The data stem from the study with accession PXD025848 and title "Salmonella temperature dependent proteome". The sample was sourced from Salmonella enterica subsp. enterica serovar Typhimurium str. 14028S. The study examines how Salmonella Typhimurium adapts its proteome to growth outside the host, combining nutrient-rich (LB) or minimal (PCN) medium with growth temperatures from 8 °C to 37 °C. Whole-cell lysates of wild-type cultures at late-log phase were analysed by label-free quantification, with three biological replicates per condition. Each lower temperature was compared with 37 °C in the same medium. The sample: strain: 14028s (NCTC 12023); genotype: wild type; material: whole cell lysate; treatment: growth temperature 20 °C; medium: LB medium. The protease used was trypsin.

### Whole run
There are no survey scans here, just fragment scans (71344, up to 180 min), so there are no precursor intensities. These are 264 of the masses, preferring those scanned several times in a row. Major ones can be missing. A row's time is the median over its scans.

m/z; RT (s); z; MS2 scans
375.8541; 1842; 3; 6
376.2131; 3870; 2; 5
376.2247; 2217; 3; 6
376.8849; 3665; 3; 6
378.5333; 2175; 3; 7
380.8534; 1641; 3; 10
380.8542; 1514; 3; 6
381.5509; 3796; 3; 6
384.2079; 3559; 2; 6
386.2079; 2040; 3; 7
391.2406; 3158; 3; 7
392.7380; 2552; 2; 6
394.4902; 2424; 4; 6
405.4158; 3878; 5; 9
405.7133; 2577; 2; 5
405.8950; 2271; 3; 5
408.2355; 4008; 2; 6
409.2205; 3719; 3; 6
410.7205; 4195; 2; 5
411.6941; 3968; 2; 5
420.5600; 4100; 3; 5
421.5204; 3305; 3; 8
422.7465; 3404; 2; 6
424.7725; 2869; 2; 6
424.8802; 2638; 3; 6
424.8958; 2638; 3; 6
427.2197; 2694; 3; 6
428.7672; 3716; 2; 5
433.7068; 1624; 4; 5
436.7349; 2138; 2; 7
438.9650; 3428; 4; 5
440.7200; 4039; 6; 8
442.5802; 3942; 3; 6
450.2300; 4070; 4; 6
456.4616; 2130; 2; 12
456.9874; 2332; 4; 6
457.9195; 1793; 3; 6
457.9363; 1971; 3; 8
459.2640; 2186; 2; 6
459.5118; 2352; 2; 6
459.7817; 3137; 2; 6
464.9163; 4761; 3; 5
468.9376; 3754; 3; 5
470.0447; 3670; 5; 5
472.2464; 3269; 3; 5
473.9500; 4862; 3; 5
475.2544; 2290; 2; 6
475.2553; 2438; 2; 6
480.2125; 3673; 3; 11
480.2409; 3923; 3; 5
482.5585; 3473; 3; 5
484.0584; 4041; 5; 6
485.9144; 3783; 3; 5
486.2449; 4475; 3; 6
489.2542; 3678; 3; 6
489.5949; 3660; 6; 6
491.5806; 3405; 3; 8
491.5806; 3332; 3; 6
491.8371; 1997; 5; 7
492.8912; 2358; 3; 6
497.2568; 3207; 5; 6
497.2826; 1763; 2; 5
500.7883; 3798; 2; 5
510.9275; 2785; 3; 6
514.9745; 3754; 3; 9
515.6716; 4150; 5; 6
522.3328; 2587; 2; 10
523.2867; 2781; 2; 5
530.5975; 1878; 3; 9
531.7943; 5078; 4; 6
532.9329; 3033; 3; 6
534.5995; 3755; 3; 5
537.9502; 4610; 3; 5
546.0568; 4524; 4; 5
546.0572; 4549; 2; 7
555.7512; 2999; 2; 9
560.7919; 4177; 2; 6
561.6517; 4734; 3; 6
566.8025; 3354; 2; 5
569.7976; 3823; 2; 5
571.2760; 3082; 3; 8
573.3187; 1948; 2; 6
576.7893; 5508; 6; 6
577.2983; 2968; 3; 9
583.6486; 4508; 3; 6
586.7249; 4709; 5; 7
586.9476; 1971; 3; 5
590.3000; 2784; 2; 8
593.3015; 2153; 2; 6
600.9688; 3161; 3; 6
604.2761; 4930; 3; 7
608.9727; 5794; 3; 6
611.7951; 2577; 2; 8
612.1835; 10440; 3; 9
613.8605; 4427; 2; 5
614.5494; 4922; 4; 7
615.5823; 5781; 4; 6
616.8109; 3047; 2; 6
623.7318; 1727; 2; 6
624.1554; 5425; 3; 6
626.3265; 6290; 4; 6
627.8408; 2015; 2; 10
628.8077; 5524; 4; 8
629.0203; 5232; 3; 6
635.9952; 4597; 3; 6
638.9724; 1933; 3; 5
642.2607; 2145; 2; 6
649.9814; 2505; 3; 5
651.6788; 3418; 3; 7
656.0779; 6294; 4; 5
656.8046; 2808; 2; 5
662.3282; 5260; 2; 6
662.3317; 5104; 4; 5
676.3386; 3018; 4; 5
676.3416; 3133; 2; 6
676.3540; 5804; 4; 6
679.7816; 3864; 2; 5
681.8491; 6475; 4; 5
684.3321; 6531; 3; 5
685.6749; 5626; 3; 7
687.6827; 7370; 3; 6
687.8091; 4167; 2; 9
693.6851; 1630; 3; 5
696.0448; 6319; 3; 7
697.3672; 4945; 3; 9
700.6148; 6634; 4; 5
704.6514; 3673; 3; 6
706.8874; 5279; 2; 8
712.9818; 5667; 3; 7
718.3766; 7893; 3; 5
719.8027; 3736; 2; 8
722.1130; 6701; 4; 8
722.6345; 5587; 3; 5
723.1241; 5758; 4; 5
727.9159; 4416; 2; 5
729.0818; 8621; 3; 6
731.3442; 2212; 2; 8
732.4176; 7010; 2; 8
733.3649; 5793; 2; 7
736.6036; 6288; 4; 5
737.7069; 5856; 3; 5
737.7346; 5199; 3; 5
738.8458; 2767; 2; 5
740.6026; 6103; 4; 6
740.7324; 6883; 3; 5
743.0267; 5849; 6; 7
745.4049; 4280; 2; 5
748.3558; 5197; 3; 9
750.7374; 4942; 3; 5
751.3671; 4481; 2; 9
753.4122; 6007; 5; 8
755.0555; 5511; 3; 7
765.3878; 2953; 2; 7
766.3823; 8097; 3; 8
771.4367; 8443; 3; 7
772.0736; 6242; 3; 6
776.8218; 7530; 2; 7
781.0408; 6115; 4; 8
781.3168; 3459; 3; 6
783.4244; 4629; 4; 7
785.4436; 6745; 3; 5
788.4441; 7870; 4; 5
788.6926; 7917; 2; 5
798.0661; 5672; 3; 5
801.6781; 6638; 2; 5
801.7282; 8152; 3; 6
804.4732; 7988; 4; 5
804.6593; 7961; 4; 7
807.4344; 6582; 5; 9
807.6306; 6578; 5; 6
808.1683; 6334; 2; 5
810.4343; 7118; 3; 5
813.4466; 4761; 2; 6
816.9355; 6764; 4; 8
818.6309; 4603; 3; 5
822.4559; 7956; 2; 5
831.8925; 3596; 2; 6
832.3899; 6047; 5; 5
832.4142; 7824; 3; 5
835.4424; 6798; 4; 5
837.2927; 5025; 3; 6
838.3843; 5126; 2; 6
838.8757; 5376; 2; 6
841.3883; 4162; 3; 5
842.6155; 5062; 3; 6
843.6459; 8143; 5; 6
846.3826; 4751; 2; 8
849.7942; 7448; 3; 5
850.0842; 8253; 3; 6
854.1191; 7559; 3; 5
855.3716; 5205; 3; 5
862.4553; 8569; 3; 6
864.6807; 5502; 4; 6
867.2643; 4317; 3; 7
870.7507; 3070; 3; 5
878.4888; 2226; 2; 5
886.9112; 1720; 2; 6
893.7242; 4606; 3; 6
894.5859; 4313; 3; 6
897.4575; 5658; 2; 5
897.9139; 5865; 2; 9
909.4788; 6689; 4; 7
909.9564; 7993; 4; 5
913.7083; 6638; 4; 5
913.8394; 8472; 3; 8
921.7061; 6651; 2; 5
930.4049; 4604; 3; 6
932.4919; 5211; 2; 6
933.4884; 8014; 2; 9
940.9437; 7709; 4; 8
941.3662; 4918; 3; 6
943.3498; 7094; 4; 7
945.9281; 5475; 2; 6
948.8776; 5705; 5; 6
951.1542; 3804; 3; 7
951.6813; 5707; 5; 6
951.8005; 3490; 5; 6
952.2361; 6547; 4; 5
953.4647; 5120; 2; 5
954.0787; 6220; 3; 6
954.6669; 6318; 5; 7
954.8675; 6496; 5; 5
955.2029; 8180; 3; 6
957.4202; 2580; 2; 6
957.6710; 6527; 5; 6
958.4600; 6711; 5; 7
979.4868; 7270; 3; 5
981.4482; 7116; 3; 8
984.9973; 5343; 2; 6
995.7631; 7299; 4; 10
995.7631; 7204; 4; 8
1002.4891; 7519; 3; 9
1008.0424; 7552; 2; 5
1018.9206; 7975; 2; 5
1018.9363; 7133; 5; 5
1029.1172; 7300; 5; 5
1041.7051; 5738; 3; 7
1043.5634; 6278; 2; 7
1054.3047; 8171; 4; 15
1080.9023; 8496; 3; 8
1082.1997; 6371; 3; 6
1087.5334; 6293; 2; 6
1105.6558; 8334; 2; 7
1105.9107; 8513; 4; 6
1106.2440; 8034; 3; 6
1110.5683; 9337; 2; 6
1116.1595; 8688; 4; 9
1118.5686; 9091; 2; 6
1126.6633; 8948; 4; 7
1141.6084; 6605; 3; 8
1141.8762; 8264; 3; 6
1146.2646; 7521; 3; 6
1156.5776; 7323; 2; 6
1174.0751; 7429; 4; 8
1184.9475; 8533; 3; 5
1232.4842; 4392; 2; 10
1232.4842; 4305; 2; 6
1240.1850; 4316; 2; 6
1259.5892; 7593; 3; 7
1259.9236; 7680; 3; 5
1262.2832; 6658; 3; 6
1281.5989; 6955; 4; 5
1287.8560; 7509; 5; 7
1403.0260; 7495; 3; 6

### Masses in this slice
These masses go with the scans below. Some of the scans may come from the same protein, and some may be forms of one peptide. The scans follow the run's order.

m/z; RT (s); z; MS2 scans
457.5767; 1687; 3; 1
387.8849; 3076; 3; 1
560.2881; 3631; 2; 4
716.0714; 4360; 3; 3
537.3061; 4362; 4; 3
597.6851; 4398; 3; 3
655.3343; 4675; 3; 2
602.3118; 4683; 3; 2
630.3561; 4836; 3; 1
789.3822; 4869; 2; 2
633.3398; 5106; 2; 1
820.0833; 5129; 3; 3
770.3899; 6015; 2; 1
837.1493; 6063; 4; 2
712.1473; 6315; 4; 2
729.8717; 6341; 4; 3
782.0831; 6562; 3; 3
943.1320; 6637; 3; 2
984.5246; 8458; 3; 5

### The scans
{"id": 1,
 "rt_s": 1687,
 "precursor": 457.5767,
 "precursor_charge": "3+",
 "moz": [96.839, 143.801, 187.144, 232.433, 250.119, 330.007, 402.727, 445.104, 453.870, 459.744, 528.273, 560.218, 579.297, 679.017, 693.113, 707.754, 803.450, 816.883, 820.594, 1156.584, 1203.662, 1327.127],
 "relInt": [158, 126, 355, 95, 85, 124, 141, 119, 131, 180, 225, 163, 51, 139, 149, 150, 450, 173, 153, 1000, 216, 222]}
Peaks accounted for: 187.14 [a_2+] | 459.74 [y_8++] | 528.27 [y_9++] | 803.45 [y_7+] | 1156.58 [y_10+]
Hits:
1) TLTHDTRVANSR	90%
Protein: Glucosamine-6-phosphate deaminase (nagB, Q8ZQX7)

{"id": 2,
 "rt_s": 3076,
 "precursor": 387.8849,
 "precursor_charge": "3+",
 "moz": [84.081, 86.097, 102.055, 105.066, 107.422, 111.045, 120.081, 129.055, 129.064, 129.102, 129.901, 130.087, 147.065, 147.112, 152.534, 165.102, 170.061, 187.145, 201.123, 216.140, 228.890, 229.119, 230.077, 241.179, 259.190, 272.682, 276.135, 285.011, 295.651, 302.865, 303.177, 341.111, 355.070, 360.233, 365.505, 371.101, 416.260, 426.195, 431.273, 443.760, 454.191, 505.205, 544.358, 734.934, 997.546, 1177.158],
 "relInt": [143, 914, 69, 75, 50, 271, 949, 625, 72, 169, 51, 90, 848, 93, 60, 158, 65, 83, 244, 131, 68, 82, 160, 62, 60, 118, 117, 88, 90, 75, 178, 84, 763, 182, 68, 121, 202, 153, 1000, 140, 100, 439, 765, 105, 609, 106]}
Peaks accounted for: 84.08 [immonium K-NH3] | 86.10 [immonium L/I] | 120.08 [immonium F] | 129.06 [internal AG] | 129.10 [y_1-H2O+] | 130.09 [y_1-NH3+] | 147.11 [y_1+] | 201.12 [internal DI-CO] | 216.14 [y_4++] | 229.12 [internal DI] | 230.08 [internal ND] | 272.68 [y_5++] | 276.14 [b_2+] | 360.23 [y_3+] | 431.27 [y_4+] | 443.76 [y_8++] | 505.21 [b_4+] | 544.36 [y_5+] | 997.55 [y_9-NH3+]
Hits:
1) FQNDILAGRK	99%
Protein: N(4)-acetylcytidine amidohydrolase (yqfB, Q8ZM79)

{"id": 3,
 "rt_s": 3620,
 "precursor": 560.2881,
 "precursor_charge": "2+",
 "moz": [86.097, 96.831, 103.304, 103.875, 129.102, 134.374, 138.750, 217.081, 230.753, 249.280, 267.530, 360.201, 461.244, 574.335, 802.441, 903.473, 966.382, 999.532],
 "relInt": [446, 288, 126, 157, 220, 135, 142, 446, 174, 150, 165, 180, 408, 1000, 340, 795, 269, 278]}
Peaks accounted for: 86.10 [immonium L/I] | 217.08 [b_2+] | 360.20 [y_3+] | 461.24 [y_4+] | 574.34 [y_5+] | 802.44 [y_7+] | 903.47 [y_8+]
Hits:
1) TDTDILTGQR	99%
Protein: Protein YhjJ (yhjJ, P50335)

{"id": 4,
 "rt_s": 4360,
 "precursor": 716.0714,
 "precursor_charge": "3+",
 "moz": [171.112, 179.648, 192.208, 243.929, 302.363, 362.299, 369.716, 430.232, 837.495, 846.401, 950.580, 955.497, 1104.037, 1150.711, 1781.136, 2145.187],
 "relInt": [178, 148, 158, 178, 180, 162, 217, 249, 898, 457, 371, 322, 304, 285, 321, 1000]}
Peaks accounted for: 369.72 [b_7++] | 430.23 [y_4+] | 837.50 [b_8+] | 950.58 [b_9+] | 955.50 [y_9+]
Hits:
1) TRAQPIAVIQIDNPAKPGEK	90%
Protein: DUF2511 domain-containing protein (STM14_2278, A0A0F6B2J7)

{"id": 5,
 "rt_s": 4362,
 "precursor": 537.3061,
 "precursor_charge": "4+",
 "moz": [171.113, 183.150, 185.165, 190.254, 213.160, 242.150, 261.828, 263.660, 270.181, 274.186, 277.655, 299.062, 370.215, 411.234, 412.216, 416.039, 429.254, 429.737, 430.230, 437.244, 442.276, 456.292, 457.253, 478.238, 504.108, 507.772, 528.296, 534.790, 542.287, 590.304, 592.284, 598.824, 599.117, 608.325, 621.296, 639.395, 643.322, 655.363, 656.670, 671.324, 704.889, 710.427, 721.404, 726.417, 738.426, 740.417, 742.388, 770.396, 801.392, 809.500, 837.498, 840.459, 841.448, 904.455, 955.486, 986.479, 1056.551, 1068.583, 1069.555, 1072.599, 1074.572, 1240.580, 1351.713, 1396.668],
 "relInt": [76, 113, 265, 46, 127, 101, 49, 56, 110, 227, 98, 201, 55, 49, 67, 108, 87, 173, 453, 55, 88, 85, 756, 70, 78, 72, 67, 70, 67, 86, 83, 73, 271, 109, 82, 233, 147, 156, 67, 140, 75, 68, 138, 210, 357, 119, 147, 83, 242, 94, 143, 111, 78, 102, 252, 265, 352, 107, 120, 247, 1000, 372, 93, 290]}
Same neutral mass as scan 4, at another charge and at about the same time. Recurring here: that scan's b_8+, y_4+ and y_9+.
Peaks accounted for: 277.66 [b_5++] | 411.23 [internal NPAK] | 412.22 [y_4-H2O+] | 430.23 [y_4+] | 437.24 [y_12+++] | 457.25 [b_4+] | 478.24 [y_9++] | 534.79 [y_10++] | 590.30 [y_11-NH3++] | 598.82 [y_11++] | 655.36 [y_12++] | 704.89 [y_13++] | 721.40 [b_7-NH3+] | 726.42 [y_7+] | 738.43 [b_7+] | 740.42 [y_14++] | 809.50 [a_8+] | 837.50 [b_8+] | 840.46 [y_8+] | 955.49 [y_9+] | 1068.58 [y_10+]
Hits:
1) TRAQPIAVIQIDNPAKPGEK	99%
Protein: DUF2511 domain-containing protein (STM14_2278, A0A0F6B2J7)
Further peaks fit a co-eluting peptide: VIGVGGGGGNAVEHMVR, 3+, precursor 536.95. Ions: 213.16 [b_2+] | 270.18 [b_3+] | 274.19 [y_2+] | 542.29 [y_4+] | 770.40 [y_6+] | 1240.58 [y_13+]

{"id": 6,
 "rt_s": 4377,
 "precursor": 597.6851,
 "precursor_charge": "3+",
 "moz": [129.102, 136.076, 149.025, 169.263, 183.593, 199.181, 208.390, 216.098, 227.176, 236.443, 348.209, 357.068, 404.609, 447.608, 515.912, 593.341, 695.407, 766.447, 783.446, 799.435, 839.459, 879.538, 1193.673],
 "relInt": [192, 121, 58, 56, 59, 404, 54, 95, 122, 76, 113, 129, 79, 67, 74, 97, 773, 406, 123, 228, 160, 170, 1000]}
Peaks accounted for: 129.10 [y_1-H2O+] | 199.18 [a_2+] | 216.10 [internal SQ] | 227.18 [b_2+] | 348.21 [y_6++] | 695.41 [y_6+] | 766.45 [y_7+] | 799.44 [b_8+] | 879.54 [y_8+] | 1193.67 [b_12+]
Hits:
1) LISQASQALIAPPPKEK	90%
Protein: Plasmid partition protein B (parB, A0A0F6AW65)

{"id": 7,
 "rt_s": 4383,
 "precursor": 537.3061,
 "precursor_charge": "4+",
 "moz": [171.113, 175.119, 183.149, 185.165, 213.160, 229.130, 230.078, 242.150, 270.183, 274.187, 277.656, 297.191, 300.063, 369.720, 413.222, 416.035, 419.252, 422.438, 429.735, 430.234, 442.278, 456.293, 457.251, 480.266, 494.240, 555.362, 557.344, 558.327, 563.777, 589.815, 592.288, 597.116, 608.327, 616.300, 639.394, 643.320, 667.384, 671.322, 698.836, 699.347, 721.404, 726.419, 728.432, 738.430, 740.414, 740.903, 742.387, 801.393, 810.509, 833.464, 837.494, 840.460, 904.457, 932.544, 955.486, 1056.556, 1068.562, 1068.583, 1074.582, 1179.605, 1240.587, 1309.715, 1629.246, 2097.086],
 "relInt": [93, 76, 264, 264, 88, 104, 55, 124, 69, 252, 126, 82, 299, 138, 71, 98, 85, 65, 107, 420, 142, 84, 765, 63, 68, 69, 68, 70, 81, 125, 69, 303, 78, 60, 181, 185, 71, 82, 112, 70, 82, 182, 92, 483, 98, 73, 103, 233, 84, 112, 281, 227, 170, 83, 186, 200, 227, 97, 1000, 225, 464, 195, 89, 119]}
The same precursor as scan 5 and at about the same time. The peaks in common include scan 5's b_7+, b_8+, y_4+, y_7+, y_8+, y_9+, y_10+ and y_14++.
Peaks accounted for: 229.13 [b_4++] | 277.66 [b_5++] | 297.19 [internal PAK] | 369.72 [b_7++] | 419.25 [b_8++] | 430.23 [y_4+] | 457.25 [b_4+] | 558.33 [y_5+] | 589.82 [y_11-H2O++] | 639.39 [a_6+] | 667.38 [b_6+] | 721.40 [b_7-NH3+] | 726.42 [y_7+] | 738.43 [b_7+] | 740.41 [y_14++] | 837.49 [b_8+] | 840.46 [y_8+] | 955.49 [y_9+] | 1068.56 [y_10+] | 1179.61 [y_11-NH3+] | 1309.72 [y_12+]
Hits:
1) TRAQPIAVIQIDNPAKPGEK	99%
Protein: DUF2511 domain-containing protein (STM14_2278, A0A0F6B2J7)

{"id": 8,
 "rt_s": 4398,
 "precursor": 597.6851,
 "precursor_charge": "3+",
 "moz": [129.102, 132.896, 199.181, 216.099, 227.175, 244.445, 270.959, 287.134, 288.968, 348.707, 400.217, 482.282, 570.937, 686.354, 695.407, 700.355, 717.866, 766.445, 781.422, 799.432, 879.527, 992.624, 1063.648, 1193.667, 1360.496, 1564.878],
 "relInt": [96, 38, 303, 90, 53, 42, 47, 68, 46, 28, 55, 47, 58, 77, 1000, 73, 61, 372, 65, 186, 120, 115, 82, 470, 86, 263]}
The same precursor as scan 6 and at about the same time. Recurring here: scan 6's b_2+, b_8+, y_6+, y_7+ and y_8+.
Peaks accounted for: 129.10 [y_1-H2O+] | 199.18 [a_2+] | 216.10 [internal SQ] | 227.18 [b_2+] | 287.13 [internal SQA] | 400.22 [internal ISQA] | 695.41 [y_6+] | 766.45 [y_7+] | 781.42 [b_8-H2O+] | 799.43 [b_8+] | 879.53 [y_8+] | 992.62 [y_9+] | 1063.65 [y_10+] | 1564.88 [y_15+]
Hits:
1) LISQASQALIAPPPKEK	90%
Protein: Plasmid partition protein B (parB, A0A0F6AW65)

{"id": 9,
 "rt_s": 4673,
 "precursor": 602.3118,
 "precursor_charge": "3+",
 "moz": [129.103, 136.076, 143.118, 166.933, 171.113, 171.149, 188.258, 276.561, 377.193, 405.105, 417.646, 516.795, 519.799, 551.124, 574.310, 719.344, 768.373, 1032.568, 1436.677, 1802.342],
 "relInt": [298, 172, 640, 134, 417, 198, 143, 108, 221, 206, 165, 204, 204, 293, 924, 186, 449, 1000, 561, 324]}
Peaks accounted for: 129.10 [y_1-H2O+] | 143.12 [a_2+] | 171.11 [b_2+] | 405.11 [internal C[Carbamidomethyl]DE] | 516.80 [y_9++] | 768.37 [y_13++] | 1032.57 [y_9+] | 1436.68 [y_12+]
Hits:
1) AVVVC[Carbamidomethyl]DEPSTMELKVK	60%
2) AVVVC[Carbamidomethyl]DEPATM[Oxidation]ELKVK	30%
Protein: Glucosamine-6-phosphate deaminase (nagB, Q8ZQX7), if the peptide is right

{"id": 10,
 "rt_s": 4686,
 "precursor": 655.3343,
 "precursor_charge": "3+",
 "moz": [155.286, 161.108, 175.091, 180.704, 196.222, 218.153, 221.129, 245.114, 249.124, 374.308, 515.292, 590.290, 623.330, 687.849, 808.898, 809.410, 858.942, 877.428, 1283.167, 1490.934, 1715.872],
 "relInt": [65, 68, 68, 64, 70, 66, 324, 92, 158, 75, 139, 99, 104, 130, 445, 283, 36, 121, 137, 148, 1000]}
Peaks accounted for: 221.13 [a_2+] | 249.12 [b_2+] | 515.29 [y_9++] | 590.29 [b_5+] | 623.33 [y_11++] | 687.85 [y_12++] | 808.90 [y_14++] | 1715.87 [y_15+]
Hits:
1) TFVNQETN[Deamidated]GRDQLALTR	90%
Protein: Plasmid partition protein B (parB, A0A0F6AW65)

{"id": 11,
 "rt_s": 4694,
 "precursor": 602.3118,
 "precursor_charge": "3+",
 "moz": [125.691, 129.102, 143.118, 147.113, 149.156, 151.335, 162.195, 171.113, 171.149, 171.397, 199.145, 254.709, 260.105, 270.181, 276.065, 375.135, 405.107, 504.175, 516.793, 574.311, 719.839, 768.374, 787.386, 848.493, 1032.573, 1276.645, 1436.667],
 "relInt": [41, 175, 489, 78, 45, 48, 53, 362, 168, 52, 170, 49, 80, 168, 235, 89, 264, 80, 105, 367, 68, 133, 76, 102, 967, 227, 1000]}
Peaks accounted for: 129.10 [y_1-H2O+] | 143.12 [a_2+] | 147.11 [y_1+] | 171.11 [b_2+] | 171.15 [internal VV-CO] | 199.15 [internal VV] | 260.11 [internal VC[Carbamidomethyl]] | 270.18 [b_3+] | 276.07 [internal C[Carbamidomethyl]D] | 375.14 [internal VC[Carbamidomethyl]D] | 405.11 [internal C[Carbamidomethyl]DE] | 504.18 [internal VC[Carbamidomethyl]DE] | 516.79 [y_9++] | 768.37 [y_13++] | 848.49 [y_7+] | 1032.57 [y_9+] | 1276.65 [y_11+] | 1436.67 [y_12+]
Hits:
1) AVVVC[Carbamidomethyl]DEPSTMELKVK	85%
2) AVVVC[Carbamidomethyl]DEPATM[Oxidation]ELKVK	5%
Protein: Glucosamine-6-phosphate deaminase (nagB, Q8ZQX7)

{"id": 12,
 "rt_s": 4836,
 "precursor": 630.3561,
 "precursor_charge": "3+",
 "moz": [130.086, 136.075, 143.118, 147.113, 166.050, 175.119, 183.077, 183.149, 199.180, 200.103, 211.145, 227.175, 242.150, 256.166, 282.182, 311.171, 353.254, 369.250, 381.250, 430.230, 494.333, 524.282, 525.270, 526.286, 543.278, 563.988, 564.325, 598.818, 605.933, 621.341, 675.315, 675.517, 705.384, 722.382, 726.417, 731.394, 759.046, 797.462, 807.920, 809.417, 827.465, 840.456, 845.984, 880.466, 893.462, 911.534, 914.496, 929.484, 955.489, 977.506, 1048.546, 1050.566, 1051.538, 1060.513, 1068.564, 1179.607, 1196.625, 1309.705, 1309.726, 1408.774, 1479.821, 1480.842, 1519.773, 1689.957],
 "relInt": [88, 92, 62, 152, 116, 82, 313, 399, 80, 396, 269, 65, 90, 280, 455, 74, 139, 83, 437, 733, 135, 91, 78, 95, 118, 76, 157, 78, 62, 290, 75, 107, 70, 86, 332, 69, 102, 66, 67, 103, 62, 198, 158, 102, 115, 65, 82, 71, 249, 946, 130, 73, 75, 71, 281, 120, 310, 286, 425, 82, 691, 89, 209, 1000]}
Relative to scan 5, this peptide measures about 257.15 Da lighter. Shared peaks include that scan's y_4+, y_7+, y_8+, y_9+, y_10+ and y_11++. Moved by the same mass: scan 5's b_4+ to 200.10 (b_2+ here).
Peaks accounted for: 130.09 [y_1-NH3+] | 147.11 [y_1+] | 183.08 [b_2-NH3+] | 183.15 [internal PI-CO] | 200.10 [b_2+] | 211.15 [internal PI] | 242.15 [internal IQ] | 282.18 [internal PIA] | 381.25 [internal PIAV] | 430.23 [y_4+] | 494.33 [internal PIAVI] | 563.99 [y_16+++] | 598.82 [y_11++] | 726.42 [y_7+] | 840.46 [y_8+] | 955.49 [y_9+] | 1050.57 [y_10-H2O+] | 1051.54 [y_10-NH3+] | 1068.56 [y_10+] | 1179.61 [y_11-NH3+] | 1196.63 [y_11+] | 1309.71 [y_12+] | 1408.77 [y_13+] | 1479.82 [y_14+] | 1689.96 [y_16+]
Hits:
1) AQPIAVIQIDNPAKPGEK	99%
Protein: DUF2511 domain-containing protein (STM14_2278, A0A0F6B2J7)

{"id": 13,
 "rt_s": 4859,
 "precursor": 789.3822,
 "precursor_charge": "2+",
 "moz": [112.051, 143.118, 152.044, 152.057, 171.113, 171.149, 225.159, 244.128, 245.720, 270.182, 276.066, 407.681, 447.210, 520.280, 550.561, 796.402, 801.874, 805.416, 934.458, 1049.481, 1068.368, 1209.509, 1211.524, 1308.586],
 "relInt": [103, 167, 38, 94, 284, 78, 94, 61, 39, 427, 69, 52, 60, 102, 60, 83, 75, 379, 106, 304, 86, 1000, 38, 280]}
Compared with scan 11, the neutral mass is about 227.16 Da lighter. The peaks in common include scan 11's b_2+ and b_3+. Moved by the same mass: that scan's y_9+ to 805.42 (y_7+ here), y_11+ to 1049.48 (y_9+ here), y_12+ to 1209.51 (y_10+ here).
Peaks accounted for: 143.12 [a_2+] | 171.11 [b_2+] | 270.18 [b_3+] | 276.07 [internal C[Carbamidomethyl]D] | 520.28 [y_4+] | 805.42 [y_7+] | 934.46 [y_8+] | 1049.48 [y_9+] | 1209.51 [y_10+] | 1308.59 [y_11+]
Hits:
1) AVVVC[Carbamidomethyl]DEPSTMELK	95%
Protein: Glucosamine-6-phosphate deaminase (nagB, Q8ZQX7)

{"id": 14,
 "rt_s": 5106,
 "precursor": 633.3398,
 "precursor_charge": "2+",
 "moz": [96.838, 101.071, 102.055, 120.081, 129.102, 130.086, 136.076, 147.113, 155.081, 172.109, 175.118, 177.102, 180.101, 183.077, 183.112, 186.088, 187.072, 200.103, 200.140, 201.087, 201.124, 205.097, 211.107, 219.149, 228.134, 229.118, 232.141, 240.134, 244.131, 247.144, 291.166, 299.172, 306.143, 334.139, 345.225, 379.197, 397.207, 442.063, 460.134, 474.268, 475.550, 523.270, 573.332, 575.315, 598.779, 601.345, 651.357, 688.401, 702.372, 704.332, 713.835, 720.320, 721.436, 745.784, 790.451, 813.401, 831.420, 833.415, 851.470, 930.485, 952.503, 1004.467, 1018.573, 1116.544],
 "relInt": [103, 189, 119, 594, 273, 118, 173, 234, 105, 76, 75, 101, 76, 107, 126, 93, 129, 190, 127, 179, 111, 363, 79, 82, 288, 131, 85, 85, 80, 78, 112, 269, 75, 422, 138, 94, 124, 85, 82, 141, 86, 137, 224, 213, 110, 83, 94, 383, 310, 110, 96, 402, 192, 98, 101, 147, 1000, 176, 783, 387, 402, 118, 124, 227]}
Peaks accounted for: 102.06 [a_1+] | 129.10 [y_1-H2O+] | 130.09 [y_1-NH3+] | 136.08 [immonium Y] | 147.11 [y_1+] | 183.08 [b_2-H2O+] | 201.09 [b_2+] | 244.13 [internal VSG] | 291.17 [y_3+] | 299.17 [internal LAN] | 397.21 [b_4-H2O+] | 575.32 [y_6+] | 688.40 [y_7+] | 851.47 [y_8+] | 952.50 [y_9+]
Hits:
1) EALTYLANVSGK	95%
Protein: Protein YhjJ (yhjJ, P50335)
Further peaks fit a co-eluting peptide: FGEVEEVELGR, 2+, precursor 632.32. Ions: 175.12 [y_1+] | 205.10 [b_2+] | 232.14 [y_2+] | 334.14 [b_3+] | 345.23 [y_3+] | 474.27 [y_4+] | 573.33 [y_5+] | 831.42 [y_7+] | 930.49 [y_8+]

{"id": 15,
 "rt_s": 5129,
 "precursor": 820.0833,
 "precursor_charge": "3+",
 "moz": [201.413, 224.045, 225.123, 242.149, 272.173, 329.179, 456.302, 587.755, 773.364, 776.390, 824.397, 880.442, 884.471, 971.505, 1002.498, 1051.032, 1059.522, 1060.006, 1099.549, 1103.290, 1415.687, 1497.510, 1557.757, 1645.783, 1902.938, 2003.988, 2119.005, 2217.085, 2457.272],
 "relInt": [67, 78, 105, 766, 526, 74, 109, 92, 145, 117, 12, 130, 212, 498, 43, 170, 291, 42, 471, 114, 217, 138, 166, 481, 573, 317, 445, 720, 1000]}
Peaks accounted for: 225.12 [b_2-NH3+] | 242.15 [b_2+] | 272.17 [y_2+] | 884.47 [y_8+] | 971.51 [y_9+] | 1002.50 [y_19++] | 1059.52 [y_20++] | 1099.55 [y_10+] | 1415.69 [y_13+] | 1557.76 [b_15-NH3+] | 1645.78 [y_15+] | 1902.94 [y_18+] | 2003.99 [y_19+] | 2217.09 [y_21+]
Hits:
1) LQVNTGSLTESTQQSGFSHAIPR	90%
Protein: Protein YhjJ (yhjJ, P50335)

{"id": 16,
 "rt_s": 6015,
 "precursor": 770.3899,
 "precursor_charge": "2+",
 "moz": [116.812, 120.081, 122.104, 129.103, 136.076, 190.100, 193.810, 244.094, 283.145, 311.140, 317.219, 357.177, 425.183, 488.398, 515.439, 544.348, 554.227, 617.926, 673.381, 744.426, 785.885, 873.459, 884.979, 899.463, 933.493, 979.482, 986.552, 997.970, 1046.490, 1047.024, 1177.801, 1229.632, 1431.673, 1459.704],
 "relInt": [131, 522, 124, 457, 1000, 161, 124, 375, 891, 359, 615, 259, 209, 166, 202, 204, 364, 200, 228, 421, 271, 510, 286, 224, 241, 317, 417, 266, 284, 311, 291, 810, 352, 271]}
Peaks accounted for: 120.08 [immonium F] | 136.08 [immonium Y] | 244.09 [internal NE] | 283.15 [a_2+] | 311.14 [b_2+] | 317.22 [y_3+] | 357.18 [internal NEL] | 425.18 [b_3+] | 544.35 [y_5+] | 554.23 [b_4+] | 673.38 [y_6+] | 744.43 [y_7+] | 873.46 [y_8+] | 986.55 [y_9+] | 1229.63 [y_11+]
Hits:
1) YFNELEAENIKGL	99%
Protein: Glucosamine-6-phosphate deaminase (nagB, Q8ZQX7)

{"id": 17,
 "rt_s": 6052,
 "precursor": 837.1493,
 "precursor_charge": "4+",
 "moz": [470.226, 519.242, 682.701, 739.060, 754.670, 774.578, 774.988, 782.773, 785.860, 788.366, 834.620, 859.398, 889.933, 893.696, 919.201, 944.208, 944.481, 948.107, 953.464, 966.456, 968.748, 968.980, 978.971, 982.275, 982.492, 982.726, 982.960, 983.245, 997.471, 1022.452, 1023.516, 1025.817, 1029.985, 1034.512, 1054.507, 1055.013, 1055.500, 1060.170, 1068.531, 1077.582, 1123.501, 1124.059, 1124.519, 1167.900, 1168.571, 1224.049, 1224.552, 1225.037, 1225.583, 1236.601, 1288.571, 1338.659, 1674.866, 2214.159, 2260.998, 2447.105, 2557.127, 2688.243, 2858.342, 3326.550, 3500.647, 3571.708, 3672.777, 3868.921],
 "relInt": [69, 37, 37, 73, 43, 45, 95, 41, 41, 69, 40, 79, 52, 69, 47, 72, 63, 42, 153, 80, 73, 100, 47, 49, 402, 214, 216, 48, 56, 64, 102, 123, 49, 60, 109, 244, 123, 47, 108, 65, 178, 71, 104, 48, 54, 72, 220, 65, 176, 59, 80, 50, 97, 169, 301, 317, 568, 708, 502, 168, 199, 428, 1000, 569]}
Peaks accounted for: 470.23 [b_5-H2O+] | 519.24 [y_4+] | 953.46 [y_25+++] | 1029.99 [y_17++] | 1224.05 [y_21++] | 2261.00 [y_19+] | 2447.11 [y_21+] | 2557.13 [y_22-H2O+] | 2688.24 [y_23+] | 2858.34 [y_25+]
Hits:
1) GLTSEGLIQSVSDQHDAILSDYERPDDEQK	60%
Protein: Plasmid partition protein B (parB, A0A0F6AW65), if the peptide is right

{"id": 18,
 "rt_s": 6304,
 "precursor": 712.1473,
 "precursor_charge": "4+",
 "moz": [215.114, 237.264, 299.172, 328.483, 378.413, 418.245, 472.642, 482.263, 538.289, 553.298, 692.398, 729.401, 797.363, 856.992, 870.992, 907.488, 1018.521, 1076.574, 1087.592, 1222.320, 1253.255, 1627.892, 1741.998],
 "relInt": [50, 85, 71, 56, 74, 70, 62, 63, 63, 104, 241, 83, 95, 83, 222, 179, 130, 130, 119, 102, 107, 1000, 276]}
Peaks accounted for: 299.17 [b_3+] | 482.26 [y_4+] | 553.30 [y_11++] | 692.40 [y_6+] | 729.40 [b_13++] | 870.99 [b_16++] | 907.49 [y_9+] | 1087.59 [y_11-H2O+] | 1627.89 [b_15+]
Hits:
1) INAFKPTADRPFVLGLPTGGTPLTAYK	90%
Protein: Glucosamine-6-phosphate deaminase (nagB, Q8ZQX7)

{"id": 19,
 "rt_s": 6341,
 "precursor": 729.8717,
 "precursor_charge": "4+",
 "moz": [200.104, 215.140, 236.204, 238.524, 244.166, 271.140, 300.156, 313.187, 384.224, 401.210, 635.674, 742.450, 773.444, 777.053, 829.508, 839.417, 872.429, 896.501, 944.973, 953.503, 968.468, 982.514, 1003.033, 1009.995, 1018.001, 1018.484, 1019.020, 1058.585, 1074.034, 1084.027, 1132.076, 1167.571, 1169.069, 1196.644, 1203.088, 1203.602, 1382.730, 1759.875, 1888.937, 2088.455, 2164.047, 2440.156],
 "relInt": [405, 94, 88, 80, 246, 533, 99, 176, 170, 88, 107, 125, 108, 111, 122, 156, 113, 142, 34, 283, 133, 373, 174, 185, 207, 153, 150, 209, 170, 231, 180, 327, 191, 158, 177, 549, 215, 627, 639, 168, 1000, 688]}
Peaks accounted for: 200.10 [b_2+] | 244.17 [y_2+] | 271.14 [b_3+] | 300.16 [internal AVE] | 313.19 [internal QAL] | 384.22 [b_4+] | 982.51 [y_8+] | 1018.00 [y_17++] | 1167.57 [y_20++] | 1196.64 [y_10+] | 1203.09 [y_21++] | 1382.73 [y_11+] | 2164.05 [y_18+]
Hits:
1) AQALQAAVEGNVNHMWTISC[Carbamidomethyl]LQLHPK	90%
Protein: Glucosamine-6-phosphate deaminase (nagB, Q8ZQX7)

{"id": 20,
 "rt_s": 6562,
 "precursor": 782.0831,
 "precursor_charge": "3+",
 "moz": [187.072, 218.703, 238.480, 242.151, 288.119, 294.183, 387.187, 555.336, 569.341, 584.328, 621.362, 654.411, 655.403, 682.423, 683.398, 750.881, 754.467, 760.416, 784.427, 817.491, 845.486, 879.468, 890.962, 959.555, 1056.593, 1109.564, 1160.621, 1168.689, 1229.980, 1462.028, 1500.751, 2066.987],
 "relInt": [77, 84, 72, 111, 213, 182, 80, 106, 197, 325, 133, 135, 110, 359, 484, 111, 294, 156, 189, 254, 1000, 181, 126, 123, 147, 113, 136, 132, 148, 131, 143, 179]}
Peaks accounted for: 294.18 [y_2+] | 569.34 [b_5+] | 621.36 [y_5+] | 682.42 [b_6+] | 784.43 [y_6+] | 817.49 [a_7+] | 845.49 [b_7+] | 1056.59 [b_9+] | 1160.62 [y_9+]
Hits:
1) RVIAEIYPNQTQFYVIDFK	90%
Protein: N(4)-acetylcytidine amidohydrolase (yqfB, Q8ZM79)

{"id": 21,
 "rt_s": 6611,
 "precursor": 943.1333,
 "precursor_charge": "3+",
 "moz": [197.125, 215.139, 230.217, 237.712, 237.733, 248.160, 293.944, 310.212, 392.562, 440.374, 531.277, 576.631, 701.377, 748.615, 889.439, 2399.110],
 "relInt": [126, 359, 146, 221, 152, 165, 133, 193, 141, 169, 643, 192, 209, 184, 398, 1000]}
Peaks accounted for: 197.13 [b_2-H2O+] | 215.14 [b_2+] | 248.16 [y_2+] | 310.21 [b_3-H2O+] | 531.28 [y_5+] | 889.44 [y_8+] | 2399.11 [y_22+]
Hits:
1) LTITPETVNHALSSEDMVATWPADTK	60%
Protein: Protein YhjJ (yhjJ, P50335), if the peptide is right

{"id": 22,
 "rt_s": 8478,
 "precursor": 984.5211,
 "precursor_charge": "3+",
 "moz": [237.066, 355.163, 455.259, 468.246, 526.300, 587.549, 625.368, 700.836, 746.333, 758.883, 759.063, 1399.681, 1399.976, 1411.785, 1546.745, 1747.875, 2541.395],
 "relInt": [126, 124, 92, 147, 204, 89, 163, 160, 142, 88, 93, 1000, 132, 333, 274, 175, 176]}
Peaks accounted for: 355.16 [internal PQE] | 455.26 [b_5+] | 468.25 [internal PQEL] | 526.30 [b_6+] | 625.37 [b_7+] | 746.33 [y_6+] | 1399.68 [y_12+] | 1546.75 [y_13+]
Hits:
1) ALQAAAVPQELISLFPVQSELSFSDYK	60%
Protein: Plasmid partition protein B (parB, A0A0F6AW65), if the peptide is right

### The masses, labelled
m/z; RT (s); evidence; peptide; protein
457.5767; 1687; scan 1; TLTHDTRVANSR; nagB
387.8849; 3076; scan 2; FQNDILAGRK; yqfB
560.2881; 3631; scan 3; TDTDILTGQR; yhjJ
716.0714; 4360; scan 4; TRAQPIAVIQIDNPAKPGEK; DUF2511 domain-containing protein (A0A0F6B2J7)
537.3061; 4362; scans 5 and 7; TRAQPIAVIQIDNPAKPGEK; DUF2511 domain-containing protein (A0A0F6B2J7)
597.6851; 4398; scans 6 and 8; LISQASQALIAPPPKEK; parB
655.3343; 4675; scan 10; TFVNQETN[Deamidated]GRDQLALTR; parB
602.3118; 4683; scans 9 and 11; AVVVC[Carbamidomethyl]DEPSTMELKVK; nagB
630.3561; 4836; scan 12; AQPIAVIQIDNPAKPGEK; DUF2511 domain-containing protein (A0A0F6B2J7)
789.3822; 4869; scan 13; AVVVC[Carbamidomethyl]DEPSTMELK; nagB
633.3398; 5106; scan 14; EALTYLANVSGK; yhjJ
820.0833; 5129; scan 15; LQVNTGSLTESTQQSGFSHAIPR; yhjJ
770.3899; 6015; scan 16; YFNELEAENIKGL; nagB
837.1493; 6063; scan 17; GLTSEGLIQSVSDQHDAILSDYERPDDEQK (uncertain); parB, if the peptide is right
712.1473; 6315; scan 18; INAFKPTADRPFVLGLPTGGTPLTAYK; nagB
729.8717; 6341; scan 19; AQALQAAVEGNVNHMWTISC[Carbamidomethyl]LQLHPK; nagB
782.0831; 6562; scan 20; RVIAEIYPNQTQFYVIDFK; yqfB
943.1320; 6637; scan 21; LTITPETVNHALSSEDMVATWPADTK (uncertain); yhjJ, if the peptide is right
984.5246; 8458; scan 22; ALQAAAVPQELISLFPVQSELSFSDYK (uncertain); parB, if the peptide is right

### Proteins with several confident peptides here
- Scans 1, 11, 13, 16, 18 and 19: 6 peptides of Glucosamine-6-phosphate deaminase (nagB, Q8ZQX7). These scans cover residues 24-50, 161-172, 209-250 and 254-266 of its 266 residues. Scan 9 may belong here too.
- Scans 2 and 20: 2 peptides of N(4)-acetylcytidine amidohydrolase (yqfB, Q8ZM79). These scans cover residues 12-21 and 83-101 of its 103 residues.
- Scans 3, 14 and 15: 3 peptides of Protein YhjJ (yhjJ, P50335). These scans cover residues 61-83, 137-148 and 392-401 of its 495 residues. Scan 21 may belong here too.
- Scans 4, 5, 7 and 12: 2 peptides of DUF2511 domain-containing protein (STM14_2278, A0A0F6B2J7). These scans cover residues 79-98 of its 117 residues.
- Scans 6, 8 and 10: 2 peptides of Plasmid partition protein B (parB, A0A0F6AW65). These scans cover residues 56-72 and 255-271 of its 325 residues. Scans 17 and 22 may belong here too.